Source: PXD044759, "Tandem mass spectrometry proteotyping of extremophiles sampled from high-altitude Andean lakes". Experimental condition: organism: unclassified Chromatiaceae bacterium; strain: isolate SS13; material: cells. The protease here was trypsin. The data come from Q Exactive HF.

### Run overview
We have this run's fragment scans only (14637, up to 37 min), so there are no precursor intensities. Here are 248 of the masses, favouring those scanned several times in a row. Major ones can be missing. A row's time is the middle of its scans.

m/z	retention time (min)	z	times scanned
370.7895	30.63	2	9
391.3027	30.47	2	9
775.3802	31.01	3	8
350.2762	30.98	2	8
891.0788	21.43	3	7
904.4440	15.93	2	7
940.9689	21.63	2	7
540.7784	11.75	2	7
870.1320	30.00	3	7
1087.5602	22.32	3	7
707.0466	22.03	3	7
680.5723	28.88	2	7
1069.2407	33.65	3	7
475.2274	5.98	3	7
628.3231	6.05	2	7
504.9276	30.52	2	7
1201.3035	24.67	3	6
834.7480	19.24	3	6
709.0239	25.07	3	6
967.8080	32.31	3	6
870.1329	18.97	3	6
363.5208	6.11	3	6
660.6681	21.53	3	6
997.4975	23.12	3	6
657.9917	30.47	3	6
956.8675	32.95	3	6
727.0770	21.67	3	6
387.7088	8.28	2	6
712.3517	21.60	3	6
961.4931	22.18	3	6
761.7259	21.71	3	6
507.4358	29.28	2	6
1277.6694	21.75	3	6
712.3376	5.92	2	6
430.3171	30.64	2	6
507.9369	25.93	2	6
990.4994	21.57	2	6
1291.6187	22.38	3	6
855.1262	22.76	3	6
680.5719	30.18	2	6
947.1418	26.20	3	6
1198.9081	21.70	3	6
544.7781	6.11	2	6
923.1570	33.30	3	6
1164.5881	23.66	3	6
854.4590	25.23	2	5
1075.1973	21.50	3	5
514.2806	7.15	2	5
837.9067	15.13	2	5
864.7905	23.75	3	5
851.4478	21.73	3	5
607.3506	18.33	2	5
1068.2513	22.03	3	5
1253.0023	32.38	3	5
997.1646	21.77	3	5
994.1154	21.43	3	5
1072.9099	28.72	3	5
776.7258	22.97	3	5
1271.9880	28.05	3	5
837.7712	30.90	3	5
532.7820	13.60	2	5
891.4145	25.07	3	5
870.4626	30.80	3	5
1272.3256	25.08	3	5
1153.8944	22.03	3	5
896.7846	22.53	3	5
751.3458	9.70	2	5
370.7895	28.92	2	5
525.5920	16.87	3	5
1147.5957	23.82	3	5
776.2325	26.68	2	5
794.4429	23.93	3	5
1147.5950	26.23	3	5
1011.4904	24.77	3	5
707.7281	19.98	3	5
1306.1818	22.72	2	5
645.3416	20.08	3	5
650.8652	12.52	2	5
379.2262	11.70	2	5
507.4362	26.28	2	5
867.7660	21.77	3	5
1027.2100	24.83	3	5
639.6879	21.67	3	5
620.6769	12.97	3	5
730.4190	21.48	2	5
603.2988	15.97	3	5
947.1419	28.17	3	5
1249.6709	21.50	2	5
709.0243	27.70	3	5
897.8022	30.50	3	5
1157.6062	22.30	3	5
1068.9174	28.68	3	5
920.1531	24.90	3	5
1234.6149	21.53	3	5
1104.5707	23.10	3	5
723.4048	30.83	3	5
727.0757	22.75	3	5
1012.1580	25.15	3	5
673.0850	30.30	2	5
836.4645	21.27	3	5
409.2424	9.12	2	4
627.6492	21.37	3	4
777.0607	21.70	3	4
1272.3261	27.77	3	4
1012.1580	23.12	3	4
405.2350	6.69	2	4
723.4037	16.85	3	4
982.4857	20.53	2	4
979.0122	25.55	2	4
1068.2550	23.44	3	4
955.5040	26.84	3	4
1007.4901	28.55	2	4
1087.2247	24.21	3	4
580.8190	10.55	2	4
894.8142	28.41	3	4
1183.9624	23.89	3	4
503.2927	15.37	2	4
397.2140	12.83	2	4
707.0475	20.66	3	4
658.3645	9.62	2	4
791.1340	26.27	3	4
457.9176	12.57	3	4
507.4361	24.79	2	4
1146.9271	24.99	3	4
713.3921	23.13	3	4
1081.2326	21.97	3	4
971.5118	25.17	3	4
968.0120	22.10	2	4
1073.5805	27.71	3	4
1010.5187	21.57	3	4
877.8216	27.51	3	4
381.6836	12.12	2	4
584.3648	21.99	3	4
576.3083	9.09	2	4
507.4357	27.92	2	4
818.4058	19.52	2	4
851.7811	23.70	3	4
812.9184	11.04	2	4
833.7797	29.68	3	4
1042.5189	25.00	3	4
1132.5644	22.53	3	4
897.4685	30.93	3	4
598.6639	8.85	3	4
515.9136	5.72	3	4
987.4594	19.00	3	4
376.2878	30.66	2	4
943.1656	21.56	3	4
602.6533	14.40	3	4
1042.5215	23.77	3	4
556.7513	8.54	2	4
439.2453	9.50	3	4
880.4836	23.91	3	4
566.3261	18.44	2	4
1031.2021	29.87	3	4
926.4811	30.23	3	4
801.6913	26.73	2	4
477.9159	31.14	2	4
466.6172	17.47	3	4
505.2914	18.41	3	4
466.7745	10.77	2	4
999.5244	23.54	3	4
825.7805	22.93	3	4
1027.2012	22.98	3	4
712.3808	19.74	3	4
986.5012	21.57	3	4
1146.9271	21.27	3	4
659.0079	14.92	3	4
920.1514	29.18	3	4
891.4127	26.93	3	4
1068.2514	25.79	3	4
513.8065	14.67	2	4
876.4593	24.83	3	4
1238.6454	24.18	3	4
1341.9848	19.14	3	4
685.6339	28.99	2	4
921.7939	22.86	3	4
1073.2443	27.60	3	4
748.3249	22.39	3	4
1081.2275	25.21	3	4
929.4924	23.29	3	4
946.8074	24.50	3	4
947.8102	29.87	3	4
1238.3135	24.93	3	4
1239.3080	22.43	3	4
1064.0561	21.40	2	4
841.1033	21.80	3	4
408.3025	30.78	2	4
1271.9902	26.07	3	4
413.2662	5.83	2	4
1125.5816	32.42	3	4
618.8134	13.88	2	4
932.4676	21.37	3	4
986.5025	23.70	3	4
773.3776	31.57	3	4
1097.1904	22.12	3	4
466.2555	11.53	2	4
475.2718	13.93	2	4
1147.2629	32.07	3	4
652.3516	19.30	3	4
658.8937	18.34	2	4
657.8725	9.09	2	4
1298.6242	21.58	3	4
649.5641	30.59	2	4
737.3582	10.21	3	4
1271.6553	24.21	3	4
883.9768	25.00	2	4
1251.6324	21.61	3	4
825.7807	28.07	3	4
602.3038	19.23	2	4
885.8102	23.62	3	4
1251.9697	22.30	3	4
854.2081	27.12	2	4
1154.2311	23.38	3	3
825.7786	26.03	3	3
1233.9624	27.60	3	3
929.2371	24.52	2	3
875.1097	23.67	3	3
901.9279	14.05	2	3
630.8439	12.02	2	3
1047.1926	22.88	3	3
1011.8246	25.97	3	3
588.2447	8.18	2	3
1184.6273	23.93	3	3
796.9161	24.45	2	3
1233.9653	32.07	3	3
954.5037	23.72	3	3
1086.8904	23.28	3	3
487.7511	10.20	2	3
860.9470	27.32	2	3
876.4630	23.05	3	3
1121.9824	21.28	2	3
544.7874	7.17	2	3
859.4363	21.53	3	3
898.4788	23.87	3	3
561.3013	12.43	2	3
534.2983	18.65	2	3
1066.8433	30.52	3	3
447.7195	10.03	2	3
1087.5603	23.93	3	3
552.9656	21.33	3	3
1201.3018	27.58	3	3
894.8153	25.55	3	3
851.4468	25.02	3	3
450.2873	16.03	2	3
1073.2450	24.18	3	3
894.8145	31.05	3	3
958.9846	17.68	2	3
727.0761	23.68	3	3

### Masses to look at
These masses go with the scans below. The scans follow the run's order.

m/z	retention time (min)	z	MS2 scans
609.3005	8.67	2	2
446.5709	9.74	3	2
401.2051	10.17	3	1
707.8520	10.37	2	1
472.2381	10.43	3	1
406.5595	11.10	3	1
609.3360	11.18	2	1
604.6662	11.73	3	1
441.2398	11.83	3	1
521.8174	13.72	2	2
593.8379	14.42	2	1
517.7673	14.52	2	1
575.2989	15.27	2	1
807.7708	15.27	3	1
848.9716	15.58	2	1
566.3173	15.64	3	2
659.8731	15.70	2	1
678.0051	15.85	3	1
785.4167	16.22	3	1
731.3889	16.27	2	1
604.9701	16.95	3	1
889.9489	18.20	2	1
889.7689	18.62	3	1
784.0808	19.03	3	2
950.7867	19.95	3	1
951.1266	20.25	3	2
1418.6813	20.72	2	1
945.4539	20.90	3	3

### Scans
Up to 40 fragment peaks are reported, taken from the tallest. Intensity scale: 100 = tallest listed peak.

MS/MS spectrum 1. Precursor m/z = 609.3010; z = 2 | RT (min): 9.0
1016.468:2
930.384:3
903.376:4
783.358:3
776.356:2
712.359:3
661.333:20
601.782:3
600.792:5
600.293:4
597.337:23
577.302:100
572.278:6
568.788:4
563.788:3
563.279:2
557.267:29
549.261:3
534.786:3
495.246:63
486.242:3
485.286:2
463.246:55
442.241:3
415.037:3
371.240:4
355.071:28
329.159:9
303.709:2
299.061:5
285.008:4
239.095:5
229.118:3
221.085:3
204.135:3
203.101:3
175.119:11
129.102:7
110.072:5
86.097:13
Rank 1: IDGRDPEM[Oxidation]IR
Probability correct: 0.99
Peak identities: 175.12 = y1, 661.33 = y5, 776.36 = y6, 495.25 = y8^2+, 229.12 = b2, 442.24 = b4, 557.27 = b5, 783.36 = b7, 930.38 = b8, 371.24 = y3-CH4SO, 597.34 = y5-CH4SO, 712.36 = y6-CH4SO, 463.25 = y8-CH4SO^2+, 486.24 = y8-H2O^2+, 577.30 = precursor-CH4SO^2+, 600.29 = precursor-H2O^2+, 600.79 = precursor-NH3^2+, 329.16 = internal DGR, 86.10 = imm(L/I)

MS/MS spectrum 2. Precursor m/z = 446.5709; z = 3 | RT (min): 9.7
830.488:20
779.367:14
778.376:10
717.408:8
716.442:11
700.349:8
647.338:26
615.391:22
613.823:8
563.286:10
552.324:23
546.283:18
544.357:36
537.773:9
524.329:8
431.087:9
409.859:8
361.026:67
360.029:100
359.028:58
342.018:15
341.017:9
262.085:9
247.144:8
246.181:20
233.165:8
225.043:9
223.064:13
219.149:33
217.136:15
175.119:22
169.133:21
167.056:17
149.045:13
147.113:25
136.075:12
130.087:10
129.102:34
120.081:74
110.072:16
Rank 1: VFNM[Oxidation]NTAGALKR
Probability correct: 0.99
Peak identities: 175.12 = y1, 544.36 = y5, 615.39 = y6, 716.44 = y7, 830.49 = y8, 546.28 = y10^2+, 247.14 = b2, 537.77 = y10-NH3^2+, 219.15 = a2, 120.08 = imm(F)

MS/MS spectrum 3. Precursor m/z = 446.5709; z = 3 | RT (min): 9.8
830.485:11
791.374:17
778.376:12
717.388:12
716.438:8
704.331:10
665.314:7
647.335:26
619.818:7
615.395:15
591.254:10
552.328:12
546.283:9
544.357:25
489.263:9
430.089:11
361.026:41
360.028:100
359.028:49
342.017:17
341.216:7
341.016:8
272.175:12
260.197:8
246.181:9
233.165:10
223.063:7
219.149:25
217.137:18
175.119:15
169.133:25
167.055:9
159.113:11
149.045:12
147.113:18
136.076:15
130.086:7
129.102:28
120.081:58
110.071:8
The same precursor as scan 2 and at about the same time. The peaks in common include that scan's y1, y5, y6, y7, y8 and y10^2+.
Rank 1: VFNM[Oxidation]NTAGALKR
Probability correct: 0.99
Peak identities: 175.12 = y1, 544.36 = y5, 615.40 = y6, 716.44 = y7, 830.49 = y8, 489.26 = y9^2+, 546.28 = y10^2+, 619.82 = y11^2+, 219.15 = a2, 120.08 = imm(F)

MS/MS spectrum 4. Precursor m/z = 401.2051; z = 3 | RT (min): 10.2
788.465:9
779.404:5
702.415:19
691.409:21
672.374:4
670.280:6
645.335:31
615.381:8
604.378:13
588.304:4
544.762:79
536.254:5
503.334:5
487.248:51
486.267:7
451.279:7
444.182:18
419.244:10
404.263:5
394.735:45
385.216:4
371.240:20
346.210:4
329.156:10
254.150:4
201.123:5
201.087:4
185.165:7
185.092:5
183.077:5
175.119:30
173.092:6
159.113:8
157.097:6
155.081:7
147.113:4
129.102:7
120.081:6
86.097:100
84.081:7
Against scan 1, the neutral mass is about 15.99 Da lighter. Shared peaks include that scan's y1. Moved by the same mass, divided by the ion's charge: scan 1's y5 to 645.34, y8^2+ to 487.25.
Rank 1: IDGRDPEMIR
Probability correct: 0.99
Peak identities: 175.12 = y1, 419.24 = y3, 645.34 = y5, 487.25 = y8^2+, 544.76 = y9^2+, 201.12 = a2, 329.16 = internal DGR, 444.18 = internal DGRD, 86.10 = imm(L/I)

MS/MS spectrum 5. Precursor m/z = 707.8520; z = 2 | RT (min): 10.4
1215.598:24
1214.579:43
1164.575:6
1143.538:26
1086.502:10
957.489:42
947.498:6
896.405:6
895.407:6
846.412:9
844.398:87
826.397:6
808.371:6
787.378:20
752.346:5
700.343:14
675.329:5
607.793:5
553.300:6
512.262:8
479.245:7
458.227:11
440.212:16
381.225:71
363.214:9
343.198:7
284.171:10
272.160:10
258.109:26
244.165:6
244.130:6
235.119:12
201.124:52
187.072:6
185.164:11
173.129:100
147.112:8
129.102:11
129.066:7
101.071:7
Rank 1: TVAGEIGSSTMPHK
Probability correct: 0.99
Peak identities: 147.11 = y1, 284.17 = y2, 381.23 = y3, 512.26 = y4, 700.34 = y6, 787.38 = y7, 844.40 = y8, 957.49 = y9, 479.25 = y9^2+, 1143.54 = y11, 1214.58 = y12, 607.79 = y12^2+, 201.12 = b2, 272.16 = b3, 458.23 = b5, 129.10 = y1-H2O, 363.21 = y3-H2O, 826.40 = y8-H2O, 440.21 = b5-H2O, 553.30 = b6-H2O, 173.13 = a2, 244.17 = a3, 101.07 = internal AG-CO, 129.07 = internal AG, 187.07 = internal GE, 235.12 = internal PH, 258.11 = internal AGE

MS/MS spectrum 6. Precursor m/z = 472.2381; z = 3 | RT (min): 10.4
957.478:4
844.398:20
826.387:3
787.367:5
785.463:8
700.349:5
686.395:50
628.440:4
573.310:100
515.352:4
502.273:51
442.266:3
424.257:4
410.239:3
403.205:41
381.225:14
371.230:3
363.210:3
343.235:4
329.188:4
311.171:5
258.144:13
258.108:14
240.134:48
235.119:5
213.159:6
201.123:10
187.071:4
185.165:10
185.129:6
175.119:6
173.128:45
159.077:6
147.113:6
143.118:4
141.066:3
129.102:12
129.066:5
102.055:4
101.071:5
The same neutral mass as scan 5, in a different charge state and at about the same time. Shared peaks include scan 5's b2, y1, y3, y6, y7, y8 and y9.
Rank 1: TVAGEIGSSTMPHK
Probability correct: 0.98
Peak identities: 147.11 = y1, 381.23 = y3, 700.35 = y6, 787.37 = y7, 844.40 = y8, 957.48 = y9, 201.12 = b2, 329.19 = b4, 129.10 = y1-H2O, 826.39 = y8-H2O, 311.17 = b4-H2O, 173.13 = a2, 240.13 = internal IGS-H2O, 258.11 = internal AGE, 258.14 = internal IGS, 102.06 = imm(E)

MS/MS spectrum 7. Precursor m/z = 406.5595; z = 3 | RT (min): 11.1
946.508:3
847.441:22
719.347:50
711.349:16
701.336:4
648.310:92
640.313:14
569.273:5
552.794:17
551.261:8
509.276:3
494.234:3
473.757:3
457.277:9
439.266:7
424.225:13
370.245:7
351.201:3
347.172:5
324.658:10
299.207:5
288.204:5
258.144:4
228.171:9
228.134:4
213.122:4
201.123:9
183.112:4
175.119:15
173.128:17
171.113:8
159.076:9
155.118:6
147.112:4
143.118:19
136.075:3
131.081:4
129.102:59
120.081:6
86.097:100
Rank 1: ISAVKAPGFGDR
Probability correct: 0.99
Peak identities: 175.12 = y1, 347.17 = y3, 494.23 = y4, 551.26 = y5, 648.31 = y6, 324.66 = y6^2+, 719.35 = y7, 847.44 = y8, 424.23 = y8^2+, 946.51 = y9, 473.76 = y9^2+, 509.28 = y10^2+, 552.79 = y11^2+, 201.12 = b2, 701.34 = y7-H2O, 183.11 = b2-H2O, 173.13 = a2, 131.08 = internal SA-CO, 143.12 = internal AV-CO, 159.08 = internal SA, 171.11 = internal AV, 228.17 = internal VK, 258.14 = internal SAV, 299.21 = internal AVK, 370.25 = internal AVKA, 86.10 = imm(L/I), 120.08 = imm(F)

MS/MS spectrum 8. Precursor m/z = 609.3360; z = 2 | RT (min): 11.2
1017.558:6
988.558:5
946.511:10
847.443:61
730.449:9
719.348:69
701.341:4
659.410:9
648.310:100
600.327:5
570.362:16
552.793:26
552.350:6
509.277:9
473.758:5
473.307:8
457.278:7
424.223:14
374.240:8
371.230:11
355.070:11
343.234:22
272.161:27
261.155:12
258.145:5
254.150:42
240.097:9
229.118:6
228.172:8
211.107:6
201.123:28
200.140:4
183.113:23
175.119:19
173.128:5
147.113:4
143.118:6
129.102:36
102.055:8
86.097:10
Same neutral mass as scan 7, at another charge and at about the same time. The peaks in common include scan 7's y6, y7, y8, y8^2+, y9, y9^2+, y10^2+ and y11^2+.
Rank 1: ISAVKAPGFGDR
Probability correct: 0.99
Peak identities: 175.12 = y1, 648.31 = y6, 719.35 = y7, 847.44 = y8, 424.22 = y8^2+, 946.51 = y9, 473.76 = y9^2+, 509.28 = y10^2+, 552.79 = y11^2+, 201.12 = b2, 272.16 = b3, 371.23 = b4, 570.36 = b6, 701.34 = y7-H2O, 183.11 = b2-H2O, 254.15 = b3-H2O, 552.35 = b6-H2O, 173.13 = a2, 343.23 = a4, 600.33 = precursor-H2O^2+, 200.14 = internal KA, 228.17 = internal VK, 258.15 = internal SAV, 86.10 = imm(L/I)

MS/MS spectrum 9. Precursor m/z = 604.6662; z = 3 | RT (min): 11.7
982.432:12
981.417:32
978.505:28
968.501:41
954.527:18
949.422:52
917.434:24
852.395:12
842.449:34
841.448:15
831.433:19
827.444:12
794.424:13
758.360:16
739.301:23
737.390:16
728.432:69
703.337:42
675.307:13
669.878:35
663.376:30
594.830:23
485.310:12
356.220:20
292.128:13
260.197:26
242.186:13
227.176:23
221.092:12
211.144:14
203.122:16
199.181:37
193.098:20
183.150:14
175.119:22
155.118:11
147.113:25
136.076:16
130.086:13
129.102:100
Rank 1: KPIIDEATLKAQEEAR
Probability correct: 0.90
Peak identities: 175.12 = y1, 703.34 = y6, 831.43 = y7, 842.45 = y15^2+

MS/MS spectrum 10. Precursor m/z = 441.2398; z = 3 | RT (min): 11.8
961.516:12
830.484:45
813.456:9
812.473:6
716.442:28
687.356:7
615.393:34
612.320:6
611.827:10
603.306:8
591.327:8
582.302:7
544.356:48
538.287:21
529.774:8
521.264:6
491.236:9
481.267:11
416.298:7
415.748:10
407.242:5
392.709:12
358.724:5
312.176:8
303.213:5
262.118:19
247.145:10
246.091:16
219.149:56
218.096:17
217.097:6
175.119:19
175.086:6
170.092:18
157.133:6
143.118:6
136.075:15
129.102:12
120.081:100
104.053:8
Against scan 2, this peptide measures about 15.99 Da lighter. Shared peaks include that scan's b2, y1, y5, y6, y7 and y8. Shifted by that mass, divided by the ion's charge: scan 2's y10^2+ to 538.29.
Rank 1: VFNMNTAGALKR
Probability correct: 0.99
Peak identities: 175.12 = y1, 303.21 = y2, 416.30 = y3, 544.36 = y5, 615.39 = y6, 716.44 = y7, 358.72 = y7^2+, 830.48 = y8, 415.75 = y8^2+, 961.52 = y9, 481.27 = y9^2+, 538.29 = y10^2+, 611.83 = y11^2+, 247.15 = b2, 812.47 = y8-H2O, 813.46 = y8-NH3, 529.77 = y10-NH3^2+, 603.31 = y11-NH3^2+, 219.15 = a2, 218.10 = internal NM-CO, 246.09 = internal NM, 262.12 = internal FN, 104.05 = imm(M), 120.08 = imm(F)

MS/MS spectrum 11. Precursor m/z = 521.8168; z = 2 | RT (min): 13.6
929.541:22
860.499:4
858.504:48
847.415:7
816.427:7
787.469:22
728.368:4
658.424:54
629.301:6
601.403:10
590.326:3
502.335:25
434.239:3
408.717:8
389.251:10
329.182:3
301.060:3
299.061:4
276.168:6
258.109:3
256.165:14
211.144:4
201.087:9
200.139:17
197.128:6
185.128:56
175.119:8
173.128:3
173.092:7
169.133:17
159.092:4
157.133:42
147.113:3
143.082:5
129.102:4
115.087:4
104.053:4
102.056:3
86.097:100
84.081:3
Rank 1: IAAEGVIITR
Probability correct: 0.99
Peak identities: 175.12 = y1, 276.17 = y2, 389.25 = y3, 502.34 = y4, 601.40 = y5, 658.42 = y6, 787.47 = y7, 858.50 = y8, 929.54 = y9, 185.13 = b2, 256.17 = b3, 157.13 = a2, 115.09 = internal AA-CO, 143.08 = internal AA, 173.09 = internal AE-CO, 201.09 = internal AE, 258.11 = internal AEG, 86.10 = imm(L/I), 102.06 = imm(E)

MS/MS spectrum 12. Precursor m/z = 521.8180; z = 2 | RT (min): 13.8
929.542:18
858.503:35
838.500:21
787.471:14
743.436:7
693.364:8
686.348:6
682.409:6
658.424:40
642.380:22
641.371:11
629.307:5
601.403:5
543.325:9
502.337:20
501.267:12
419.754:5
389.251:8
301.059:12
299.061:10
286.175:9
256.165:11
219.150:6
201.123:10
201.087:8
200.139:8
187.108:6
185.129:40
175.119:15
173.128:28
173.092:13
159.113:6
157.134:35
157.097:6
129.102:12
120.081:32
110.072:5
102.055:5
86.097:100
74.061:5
Same precursor as scan 11 and at about the same time. The peaks in common include scan 11's y1, y3, y4, y5, y6, y7, y8 and y9.
Rank 1: IAAEGVIITR
Probability correct: 0.99
Peak identities: 175.12 = y1, 389.25 = y3, 502.34 = y4, 601.40 = y5, 658.42 = y6, 787.47 = y7, 858.50 = y8, 929.54 = y9, 185.13 = b2, 256.17 = b3, 157.13 = a2, 129.10 = internal GV-CO, 157.10 = internal GV, 173.09 = internal AE-CO, 201.09 = internal AE, 74.06 = imm(T), 86.10 = imm(L/I), 102.06 = imm(E)

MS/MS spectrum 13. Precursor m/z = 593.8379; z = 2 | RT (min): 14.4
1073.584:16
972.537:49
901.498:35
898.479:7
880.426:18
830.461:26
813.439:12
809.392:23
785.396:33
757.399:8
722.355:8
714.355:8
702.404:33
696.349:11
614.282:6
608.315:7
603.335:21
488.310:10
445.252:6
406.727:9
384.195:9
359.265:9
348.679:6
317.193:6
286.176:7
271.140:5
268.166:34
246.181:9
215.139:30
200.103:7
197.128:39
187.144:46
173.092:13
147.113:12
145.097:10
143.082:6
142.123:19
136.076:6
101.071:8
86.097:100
Rank 1: ITAAQVDEIVK
Probability correct: 0.99
Peak identities: 147.11 = y1, 246.18 = y2, 359.27 = y3, 488.31 = y4, 603.34 = y5, 702.40 = y6, 830.46 = y7, 901.50 = y8, 972.54 = y9, 1073.58 = y10, 215.14 = b2, 286.18 = b3, 813.44 = y7-NH3, 406.73 = y7-H2O^2+, 197.13 = b2-H2O, 268.17 = b3-H2O, 187.14 = a2, 143.08 = internal AA, 145.10 = internal TA-CO, 173.09 = internal TA, 200.10 = internal AQ, 271.14 = internal AAQ, 86.10 = imm(L/I), 101.07 = imm(Q)

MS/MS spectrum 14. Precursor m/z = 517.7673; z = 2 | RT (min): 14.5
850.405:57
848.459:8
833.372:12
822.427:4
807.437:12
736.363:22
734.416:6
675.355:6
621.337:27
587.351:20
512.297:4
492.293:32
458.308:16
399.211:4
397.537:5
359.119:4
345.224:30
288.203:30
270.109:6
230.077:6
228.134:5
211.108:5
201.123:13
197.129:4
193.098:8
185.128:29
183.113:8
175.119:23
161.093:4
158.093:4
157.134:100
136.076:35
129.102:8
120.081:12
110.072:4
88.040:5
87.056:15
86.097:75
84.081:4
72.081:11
Rank 1: ALNDEFGIR
Probability correct: 0.99
Peak identities: 175.12 = y1, 288.20 = y2, 345.22 = y3, 492.29 = y4, 621.34 = y5, 736.36 = y6, 850.41 = y7, 185.13 = b2, 158.09 = y1-NH3, 833.37 = y7-NH3, 157.13 = a2, 228.13 = internal LN, 230.08 = internal ND, 359.12 = internal NDE, 86.10 = imm(L/I), 87.06 = imm(N), 88.04 = imm(D), 120.08 = imm(F)

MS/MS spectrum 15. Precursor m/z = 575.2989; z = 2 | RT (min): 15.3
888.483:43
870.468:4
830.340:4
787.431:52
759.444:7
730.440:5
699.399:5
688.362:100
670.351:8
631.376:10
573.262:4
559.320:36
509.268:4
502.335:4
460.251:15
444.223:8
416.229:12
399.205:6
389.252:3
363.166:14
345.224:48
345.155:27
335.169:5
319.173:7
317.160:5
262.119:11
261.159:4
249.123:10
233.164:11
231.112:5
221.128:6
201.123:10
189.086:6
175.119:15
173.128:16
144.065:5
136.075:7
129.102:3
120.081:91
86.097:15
Rank 1: GGFTVEVDGIR
Probability correct: 0.99
Peak identities: 175.12 = y1, 345.22 = y3, 460.25 = y4, 559.32 = y5, 688.36 = y6, 787.43 = y7, 888.48 = y8, 262.12 = b3, 363.17 = b4, 670.35 = y6-H2O, 870.47 = y8-H2O, 509.27 = y9-H2O^2+, 345.16 = b4-H2O, 444.22 = b5-H2O, 573.26 = b6-H2O, 335.17 = a4, 173.13 = internal TV-CO, 201.12 = internal TV, 221.13 = internal FT-CO, 231.11 = internal FT-H2O, 249.12 = internal FT, 86.10 = imm(L/I), 120.08 = imm(F)

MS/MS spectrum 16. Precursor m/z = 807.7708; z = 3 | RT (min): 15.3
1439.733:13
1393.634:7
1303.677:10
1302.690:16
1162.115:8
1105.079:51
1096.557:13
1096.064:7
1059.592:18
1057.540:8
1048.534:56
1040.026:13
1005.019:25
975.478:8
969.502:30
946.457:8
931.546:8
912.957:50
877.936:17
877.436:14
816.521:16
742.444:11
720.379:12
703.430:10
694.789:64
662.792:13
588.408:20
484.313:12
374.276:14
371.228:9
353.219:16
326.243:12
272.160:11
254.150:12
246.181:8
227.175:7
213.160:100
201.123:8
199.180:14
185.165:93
Rank 1: VLLSAIANAEHNEGADIDTLKVK
Probability correct: 0.99
Peak identities: 246.18 = y2, 374.28 = y3, 588.41 = y5, 703.43 = y6, 816.52 = y7, 931.55 = y8, 1302.69 = y12, 720.38 = y13^2+, 877.44 = y16^2+, 912.96 = y17^2+, 969.50 = y18^2+, 1005.02 = y19^2+, 1048.53 = y20^2+, 1105.08 = y21^2+, 213.16 = b2, 326.24 = b3, 484.31 = b5, 1040.03 = y20-NH3^2+, 1096.06 = y21-H2O^2+, 1096.56 = y21-NH3^2+, 185.17 = a2, 199.18 = internal LL-CO, 201.12 = internal LS, 227.18 = internal LL, 254.15 = internal LSA-H2O, 272.16 = internal LSA, 877.94 = y16^2+ 13C

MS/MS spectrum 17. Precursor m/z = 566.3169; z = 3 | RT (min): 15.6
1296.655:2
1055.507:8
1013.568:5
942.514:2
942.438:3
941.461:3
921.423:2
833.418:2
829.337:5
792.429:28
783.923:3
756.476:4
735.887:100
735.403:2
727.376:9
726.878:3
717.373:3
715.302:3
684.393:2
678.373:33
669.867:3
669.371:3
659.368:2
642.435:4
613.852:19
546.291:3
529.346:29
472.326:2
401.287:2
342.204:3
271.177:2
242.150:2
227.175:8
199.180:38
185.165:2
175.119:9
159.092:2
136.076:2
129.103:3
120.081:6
Rank 1: LLDEGRAGENIGALLR
Probability correct: 0.99
Peak identities: 175.12 = y1, 401.29 = y3, 472.33 = y4, 529.35 = y5, 642.44 = y6, 756.48 = y7, 1013.57 = y10, 613.85 = y12^2+, 678.37 = y13^2+, 735.89 = y14^2+, 792.43 = y15^2+, 227.18 = b2, 342.20 = b3, 941.46 = b9, 1055.51 = b10, 1296.66 = b13, 271.18 = y2-NH3, 669.37 = y13-H2O^2+, 726.88 = y14-H2O^2+, 727.38 = y14-NH3^2+, 783.92 = y15-NH3^2+, 199.18 = a2, 242.15 = internal IGA, 669.87 = y13-H2O^2+ 13C

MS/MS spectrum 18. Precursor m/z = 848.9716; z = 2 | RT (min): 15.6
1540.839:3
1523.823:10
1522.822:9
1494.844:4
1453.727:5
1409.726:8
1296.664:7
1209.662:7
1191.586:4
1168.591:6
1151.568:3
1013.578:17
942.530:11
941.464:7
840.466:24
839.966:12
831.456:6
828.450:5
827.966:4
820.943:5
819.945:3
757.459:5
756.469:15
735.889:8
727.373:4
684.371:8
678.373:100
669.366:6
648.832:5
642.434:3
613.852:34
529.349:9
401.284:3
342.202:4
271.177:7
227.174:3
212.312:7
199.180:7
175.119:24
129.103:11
The same neutral mass as scan 17, at another charge and at about the same time. Recurring here: scan 17's y3, y5, y6, y7, y10, y12^2+, y13^2+ and y14^2+.
Rank 1: LLDEGRAGENIGALLR
Probability correct: 0.99
Peak identities: 175.12 = y1, 401.28 = y3, 529.35 = y5, 642.43 = y6, 756.47 = y7, 942.53 = y9, 1013.58 = y10, 613.85 = y12^2+, 678.37 = y13^2+, 735.89 = y14^2+, 227.17 = b2, 342.20 = b3, 684.37 = b6, 941.46 = b9, 1168.59 = b11, 1296.66 = b13, 648.83 = b13^2+, 1409.73 = b14, 1522.82 = b15, 271.18 = y2-NH3, 1209.66 = y12-NH3, 669.37 = y13-H2O^2+, 1453.73 = y14-NH3, 727.37 = y14-NH3^2+, 1151.57 = b11-NH3, 199.18 = a2, 839.97 = precursor-H2O^2+, 840.47 = precursor-NH3^2+, 1523.82 = b15 13C

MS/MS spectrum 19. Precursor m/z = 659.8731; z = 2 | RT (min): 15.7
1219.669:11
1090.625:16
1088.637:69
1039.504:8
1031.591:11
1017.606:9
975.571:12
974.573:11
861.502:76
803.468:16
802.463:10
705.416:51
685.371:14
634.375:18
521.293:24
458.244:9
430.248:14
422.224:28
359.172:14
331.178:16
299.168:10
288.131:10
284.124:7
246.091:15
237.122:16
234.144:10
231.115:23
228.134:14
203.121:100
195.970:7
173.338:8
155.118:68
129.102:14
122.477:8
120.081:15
Rank 1: VMGGLGVAIVSTSK
Probability correct: 0.99
Peak identities: 234.14 = y2, 422.22 = y4, 521.29 = y5, 634.38 = y6, 705.42 = y7, 861.50 = y9, 974.57 = y10, 1031.59 = y11, 1088.64 = y12, 1219.67 = y13, 231.12 = b2, 458.24 = b5, 685.37 = b8, 129.10 = y1-H2O, 203.12 = a2, 430.25 = a5, 228.13 = internal GGL, 246.09 = internal MGG, 359.17 = internal MGGL, 975.57 = y10 13C

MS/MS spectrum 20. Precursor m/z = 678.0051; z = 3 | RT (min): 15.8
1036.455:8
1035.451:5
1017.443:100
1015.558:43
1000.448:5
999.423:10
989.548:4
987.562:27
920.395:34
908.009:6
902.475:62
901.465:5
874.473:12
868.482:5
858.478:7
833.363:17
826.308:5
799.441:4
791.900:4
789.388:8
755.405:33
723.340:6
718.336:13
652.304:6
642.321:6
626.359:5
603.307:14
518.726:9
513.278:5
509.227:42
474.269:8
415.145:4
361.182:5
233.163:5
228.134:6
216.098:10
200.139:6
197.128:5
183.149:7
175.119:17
Rank 1: LNRELEFLPSDDELADR
Probability correct: 0.99
Peak identities: 175.12 = y1, 361.18 = y3, 474.27 = y4, 603.31 = y5, 718.34 = y6, 833.36 = y7, 920.40 = y8, 1017.44 = y9, 509.23 = y9^2+, 228.13 = b2, 513.28 = b4, 626.36 = b5, 755.41 = b6, 902.48 = b7, 1015.56 = b8, 200.14 = a2, 874.47 = a7, 987.56 = a8, 415.15 = internal PSDD

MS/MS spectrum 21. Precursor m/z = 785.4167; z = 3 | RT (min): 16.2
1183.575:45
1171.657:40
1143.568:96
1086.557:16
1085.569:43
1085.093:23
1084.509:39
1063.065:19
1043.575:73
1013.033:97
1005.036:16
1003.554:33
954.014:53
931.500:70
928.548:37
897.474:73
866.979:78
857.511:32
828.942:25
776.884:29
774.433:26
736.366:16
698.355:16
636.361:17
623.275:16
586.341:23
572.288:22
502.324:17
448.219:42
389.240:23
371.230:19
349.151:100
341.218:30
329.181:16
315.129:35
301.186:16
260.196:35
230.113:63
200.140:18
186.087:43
Rank 1: TGAVYEGQYLLGTSMARPVIAR picked at isotope +1
Probability correct: 0.90
Peak identities: 636.36 = y12^2+, 774.43 = y14^2+, 866.98 = y16^2+, 931.50 = y17^2+, 1013.03 = y18^2+, 230.11 = b3, 329.18 = b4, 301.19 = a4, 315.13 = internal EGQ, 349.15 = internal GQY

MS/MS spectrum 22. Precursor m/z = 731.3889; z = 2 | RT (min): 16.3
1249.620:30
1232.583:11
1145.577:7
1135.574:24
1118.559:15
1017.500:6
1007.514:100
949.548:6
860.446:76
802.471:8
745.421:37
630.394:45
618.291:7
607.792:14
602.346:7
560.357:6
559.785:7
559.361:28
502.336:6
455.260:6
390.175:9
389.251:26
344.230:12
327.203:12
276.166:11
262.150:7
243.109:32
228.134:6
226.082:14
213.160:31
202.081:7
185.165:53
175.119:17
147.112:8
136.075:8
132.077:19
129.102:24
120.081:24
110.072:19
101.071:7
Rank 1: VLNQFDDAGILTR
Probability correct: 0.98
Peak identities: 175.12 = y1, 276.17 = y2, 389.25 = y3, 502.34 = y4, 559.36 = y5, 630.39 = y6, 745.42 = y7, 860.45 = y8, 1007.51 = y9, 1135.57 = y10, 1249.62 = y11, 213.16 = b2, 327.20 = b3, 455.26 = b4, 1118.56 = y10-NH3, 1232.58 = y11-NH3, 185.17 = a2, 228.13 = internal LN, 243.11 = internal NQ, 390.18 = internal NQF, 101.07 = imm(Q), 120.08 = imm(F)

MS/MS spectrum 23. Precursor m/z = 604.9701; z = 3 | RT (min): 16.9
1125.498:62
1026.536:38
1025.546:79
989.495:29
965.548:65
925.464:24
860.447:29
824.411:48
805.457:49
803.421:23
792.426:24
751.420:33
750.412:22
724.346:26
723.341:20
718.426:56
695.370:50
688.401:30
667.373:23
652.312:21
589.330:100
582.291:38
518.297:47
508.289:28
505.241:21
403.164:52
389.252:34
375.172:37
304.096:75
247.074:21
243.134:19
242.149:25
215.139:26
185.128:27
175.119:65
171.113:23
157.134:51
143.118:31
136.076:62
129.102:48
Rank 1: RFMFLEEGDVAEITR
Probability correct: 0.99
Peak identities: 175.12 = y1, 389.25 = y3, 518.30 = y4, 589.33 = y5, 688.40 = y6, 803.42 = y7, 860.45 = y8, 989.50 = y9, 582.29 = b4, 695.37 = b5, 824.41 = b6, 1125.50 = b9, 667.37 = a5

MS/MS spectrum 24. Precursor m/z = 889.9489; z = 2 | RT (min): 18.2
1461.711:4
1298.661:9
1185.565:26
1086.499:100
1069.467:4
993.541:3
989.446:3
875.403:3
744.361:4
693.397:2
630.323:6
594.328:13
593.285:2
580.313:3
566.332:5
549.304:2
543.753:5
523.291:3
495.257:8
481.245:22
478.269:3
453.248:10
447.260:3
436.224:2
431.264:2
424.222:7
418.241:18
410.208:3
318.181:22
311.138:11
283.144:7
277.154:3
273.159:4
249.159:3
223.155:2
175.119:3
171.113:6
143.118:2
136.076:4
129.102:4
Rank 1: AVFYIVPNMNPDGSVR
Probability correct: 0.99
Peak identities: 175.12 = y1, 418.24 = y4, 630.32 = y6, 744.36 = y7, 875.40 = y8, 989.45 = y9, 1086.50 = y10, 543.75 = y10^2+, 1185.57 = y11, 593.29 = y11^2+, 1298.66 = y12, 1461.71 = y13, 171.11 = b2, 318.18 = b3, 481.25 = b4, 594.33 = b5, 693.40 = b6, 1069.47 = y10-NH3, 143.12 = a2, 453.25 = a4, 566.33 = a5, 249.16 = internal YI-CO, 277.15 = internal YI, 283.14 = internal FY-CO, 311.14 = internal FY, 410.21 = internal VFY, 424.22 = internal FYI, 523.29 = internal VFYI, 136.08 = imm(Y)

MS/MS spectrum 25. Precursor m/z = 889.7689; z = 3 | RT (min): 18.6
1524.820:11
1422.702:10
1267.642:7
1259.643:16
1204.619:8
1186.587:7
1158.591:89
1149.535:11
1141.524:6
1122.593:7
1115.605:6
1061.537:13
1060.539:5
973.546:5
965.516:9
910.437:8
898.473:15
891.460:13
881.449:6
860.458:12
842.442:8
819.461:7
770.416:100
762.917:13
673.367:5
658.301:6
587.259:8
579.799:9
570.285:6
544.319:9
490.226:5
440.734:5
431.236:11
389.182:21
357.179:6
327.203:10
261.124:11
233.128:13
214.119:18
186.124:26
Rank 1: NVLENPGWYTAYTPYQPEIAQGR
Probability correct: 0.99
Peak identities: 431.24 = y4, 544.32 = y5, 673.37 = y6, 770.42 = y7, 898.47 = y8, 1061.54 = y9, 1158.59 = y10, 579.80 = y10^2+, 1259.64 = y11, 1422.70 = y12, 214.12 = b2, 327.20 = b3, 570.29 = b5, 910.44 = b8, 881.45 = y8-NH3, 440.73 = y8-H2O^2+, 186.12 = a2, 233.13 = internal PY-CO, 261.12 = internal PY, 357.18 = internal LEN, 389.18 = internal PYQ, 490.23 = internal TPYQ

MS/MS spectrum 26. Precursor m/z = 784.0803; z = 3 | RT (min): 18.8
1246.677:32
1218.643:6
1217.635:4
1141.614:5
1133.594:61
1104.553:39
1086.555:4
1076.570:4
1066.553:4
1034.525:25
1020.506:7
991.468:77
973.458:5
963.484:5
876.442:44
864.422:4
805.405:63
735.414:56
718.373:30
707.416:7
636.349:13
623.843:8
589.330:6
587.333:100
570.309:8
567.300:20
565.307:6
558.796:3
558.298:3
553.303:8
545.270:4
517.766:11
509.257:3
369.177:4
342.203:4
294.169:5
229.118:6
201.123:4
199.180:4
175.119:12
Rank 1: GITNLHVPSDVIIDASMPAMIR
Probability correct: 0.99
Peak identities: 175.12 = y1, 587.33 = y5, 294.17 = y5^2+, 718.37 = y6, 805.41 = y7, 876.44 = y8, 991.47 = y9, 1104.55 = y10, 1217.64 = y11, 636.35 = b6, 735.41 = b7, 1034.53 = b10, 517.77 = b10^2+, 1133.59 = b11, 567.30 = b11^2+, 1246.68 = b12, 623.84 = b12^2+, 570.31 = y5-NH3, 973.46 = y9-H2O, 369.18 = b4-NH3, 509.26 = b10-NH3^2+, 558.30 = b11-H2O^2+, 707.42 = a7, 201.12 = internal ID-CO, 229.12 = internal ID, 342.20 = internal IID, 558.80 = b11-H2O^2+ 13C, 1218.64 = y11 13C

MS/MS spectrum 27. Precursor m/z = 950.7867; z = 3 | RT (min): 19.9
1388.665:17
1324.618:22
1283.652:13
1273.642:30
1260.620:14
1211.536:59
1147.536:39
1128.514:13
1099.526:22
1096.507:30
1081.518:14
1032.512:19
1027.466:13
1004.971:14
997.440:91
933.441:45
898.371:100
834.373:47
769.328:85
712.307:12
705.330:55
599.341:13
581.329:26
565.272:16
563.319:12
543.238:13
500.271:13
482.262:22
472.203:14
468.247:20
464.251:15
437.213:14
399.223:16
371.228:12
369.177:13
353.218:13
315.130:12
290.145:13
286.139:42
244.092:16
Rank 1: EGVITVEEGQGLANELDVVEGM[Oxidation]QFDR
Probability correct: 0.99
Peak identities: 290.15 = y2, 437.21 = y3, 565.27 = y4, 712.31 = y5, 769.33 = y6, 898.37 = y7, 997.44 = y8, 1096.51 = y9, 1211.54 = y10, 1324.62 = y11, 286.14 = b3, 399.22 = b4, 500.27 = b5, 599.34 = b6, 1099.53 = b11, 1283.65 = b13, 705.33 = y6-CH4SO, 834.37 = y7-CH4SO, 933.44 = y8-CH4SO, 1032.51 = y9-CH4SO, 1147.54 = y10-CH4SO, 1260.62 = y11-CH4SO, 482.26 = b5-H2O, 581.33 = b6-H2O, 1081.52 = b11-H2O, 371.23 = a4, 244.09 = internal NE, 315.13 = internal EGQ, 472.20 = internal NELD

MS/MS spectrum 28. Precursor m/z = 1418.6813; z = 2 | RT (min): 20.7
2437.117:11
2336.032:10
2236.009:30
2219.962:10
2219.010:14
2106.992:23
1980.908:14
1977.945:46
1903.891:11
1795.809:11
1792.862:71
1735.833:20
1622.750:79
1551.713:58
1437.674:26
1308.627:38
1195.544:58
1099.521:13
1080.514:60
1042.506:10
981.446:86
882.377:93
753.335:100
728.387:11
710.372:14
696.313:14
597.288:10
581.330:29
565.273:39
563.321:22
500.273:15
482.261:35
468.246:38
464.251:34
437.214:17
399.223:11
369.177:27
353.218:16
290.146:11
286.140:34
Rank 1: EGVITVEEGQGLANELDVVEGMQFDR picked at isotope +2
Probability correct: 0.99
Peak identities: 290.15 = y2, 437.21 = y3, 565.27 = y4, 696.31 = y5, 753.34 = y6, 882.38 = y7, 981.45 = y8, 1080.51 = y9, 1195.54 = y10, 1308.63 = y11, 1437.67 = y12, 1551.71 = y13, 1622.75 = y14, 1735.83 = y15, 1792.86 = y16, 1977.95 = y18, 2106.99 = y19, 2236.01 = y20, 286.14 = b3, 399.22 = b4, 500.27 = b5, 728.39 = b7, 1042.51 = b10, 1099.52 = b11, 1903.89 = y17-NH3, 2219.01 = y20-NH3, 482.26 = b5-H2O, 581.33 = b6-H2O, 710.37 = b7-H2O

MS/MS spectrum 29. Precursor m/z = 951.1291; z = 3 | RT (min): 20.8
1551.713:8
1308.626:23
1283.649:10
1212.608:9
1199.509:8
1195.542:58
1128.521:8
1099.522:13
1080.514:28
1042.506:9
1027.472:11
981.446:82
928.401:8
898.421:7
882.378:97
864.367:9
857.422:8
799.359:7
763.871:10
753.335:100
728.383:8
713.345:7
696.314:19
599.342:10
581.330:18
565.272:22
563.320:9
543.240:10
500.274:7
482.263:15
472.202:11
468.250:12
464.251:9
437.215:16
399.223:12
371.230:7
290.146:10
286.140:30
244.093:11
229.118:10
Rank 1: EGVITVEEGQGLANELDVVEGM[Oxidation]QFDR picked at isotope +1
Probability correct: 0.98
Peak identities: 290.15 = y2, 437.22 = y3, 565.27 = y4, 286.14 = b3, 399.22 = b4, 500.27 = b5, 599.34 = b6, 728.38 = b7, 857.42 = b8, 1042.51 = b10, 1099.52 = b11, 1212.61 = b12, 1283.65 = b13, 482.26 = b5-H2O, 581.33 = b6-H2O, 371.23 = a4, 472.20 = internal NELD

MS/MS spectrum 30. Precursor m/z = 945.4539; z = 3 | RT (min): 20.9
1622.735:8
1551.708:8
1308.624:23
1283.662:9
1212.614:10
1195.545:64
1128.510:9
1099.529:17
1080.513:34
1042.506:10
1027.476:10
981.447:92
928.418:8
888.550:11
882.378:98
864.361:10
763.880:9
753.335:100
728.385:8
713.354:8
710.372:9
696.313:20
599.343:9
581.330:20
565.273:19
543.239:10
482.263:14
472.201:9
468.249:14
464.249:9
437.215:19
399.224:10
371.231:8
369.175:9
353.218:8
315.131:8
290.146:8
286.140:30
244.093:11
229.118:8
Against scan 27, this peptide measures about 16.00 Da lighter. The peaks in common include that scan's b3, b4, b6, b11, b13, y2, y3 and y4. Shifted by that mass: scan 27's y5 to 696.31, y6 to 753.34, y7 to 882.38, y8 to 981.45, y9 to 1080.51.
Rank 1: EGVITVEEGQGLANELDVVEGMQFDR
Probability correct: 0.99
Peak identities: 290.15 = y2, 437.22 = y3, 565.27 = y4, 696.31 = y5, 753.34 = y6, 882.38 = y7, 981.45 = y8, 1080.51 = y9, 1195.55 = y10, 1308.62 = y11, 1551.71 = y13, 1622.74 = y14, 286.14 = b3, 399.22 = b4, 599.34 = b6, 728.39 = b7, 1042.51 = b10, 1099.53 = b11, 1212.61 = b12, 1283.66 = b13, 864.36 = y7-H2O, 482.26 = b5-H2O, 581.33 = b6-H2O, 710.37 = b7-H2O, 371.23 = a4, 229.12 = internal VE, 244.09 = internal NE, 315.13 = internal EGQ, 472.20 = internal NELD

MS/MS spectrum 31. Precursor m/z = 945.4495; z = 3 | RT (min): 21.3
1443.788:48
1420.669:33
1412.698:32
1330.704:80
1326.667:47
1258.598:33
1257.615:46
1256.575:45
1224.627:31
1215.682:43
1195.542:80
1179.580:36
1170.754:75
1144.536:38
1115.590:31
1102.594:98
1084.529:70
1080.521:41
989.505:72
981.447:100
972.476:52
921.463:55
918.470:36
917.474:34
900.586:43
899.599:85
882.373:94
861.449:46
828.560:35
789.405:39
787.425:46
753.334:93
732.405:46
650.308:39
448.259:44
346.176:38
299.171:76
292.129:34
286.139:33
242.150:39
Same precursor as scan 30 and at about the same time. Shared peaks include that scan's b3, y6, y7, y8, y9 and y10.
Rank 1: EGVITVEEGQGLANELDVVEGMQFDR
Probability correct: 0.60
Peak identities: 753.33 = y6, 882.37 = y7, 981.45 = y8, 1080.52 = y9, 1195.54 = y10, 286.14 = b3, 242.15 = internal GLA, 299.17 = internal QGL

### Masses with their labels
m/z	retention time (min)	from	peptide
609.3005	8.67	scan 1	IDGRDPEM[Oxidation]IR
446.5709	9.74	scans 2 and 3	VFNM[Oxidation]NTAGALKR
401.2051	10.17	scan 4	IDGRDPEMIR
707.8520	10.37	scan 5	TVAGEIGSSTMPHK
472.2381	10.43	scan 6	TVAGEIGSSTMPHK
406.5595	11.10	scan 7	ISAVKAPGFGDR
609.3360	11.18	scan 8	ISAVKAPGFGDR
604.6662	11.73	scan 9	KPIIDEATLKAQEEAR
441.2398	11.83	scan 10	VFNMNTAGALKR
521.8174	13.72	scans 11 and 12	IAAEGVIITR
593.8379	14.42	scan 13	ITAAQVDEIVK
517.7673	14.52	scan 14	ALNDEFGIR
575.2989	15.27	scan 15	GGFTVEVDGIR
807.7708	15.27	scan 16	VLLSAIANAEHNEGADIDTLKVK
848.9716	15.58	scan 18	LLDEGRAGENIGALLR
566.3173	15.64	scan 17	LLDEGRAGENIGALLR
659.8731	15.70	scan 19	VMGGLGVAIVSTSK
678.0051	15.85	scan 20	LNRELEFLPSDDELADR
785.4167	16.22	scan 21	TGAVYEGQYLLGTSMARPVIAR picked at isotope +1
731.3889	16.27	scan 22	VLNQFDDAGILTR
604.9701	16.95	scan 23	RFMFLEEGDVAEITR
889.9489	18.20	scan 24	AVFYIVPNMNPDGSVR
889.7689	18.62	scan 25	NVLENPGWYTAYTPYQPEIAQGR
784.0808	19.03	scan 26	GITNLHVPSDVIIDASMPAMIR
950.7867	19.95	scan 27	EGVITVEEGQGLANELDVVEGM[Oxidation]QFDR
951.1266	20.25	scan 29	EGVITVEEGQGLANELDVVEGM[Oxidation]QFDR picked at isotope +1
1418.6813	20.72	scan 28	EGVITVEEGQGLANELDVVEGMQFDR picked at isotope +2
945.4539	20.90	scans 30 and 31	EGVITVEEGQGLANELDVVEGMQFDR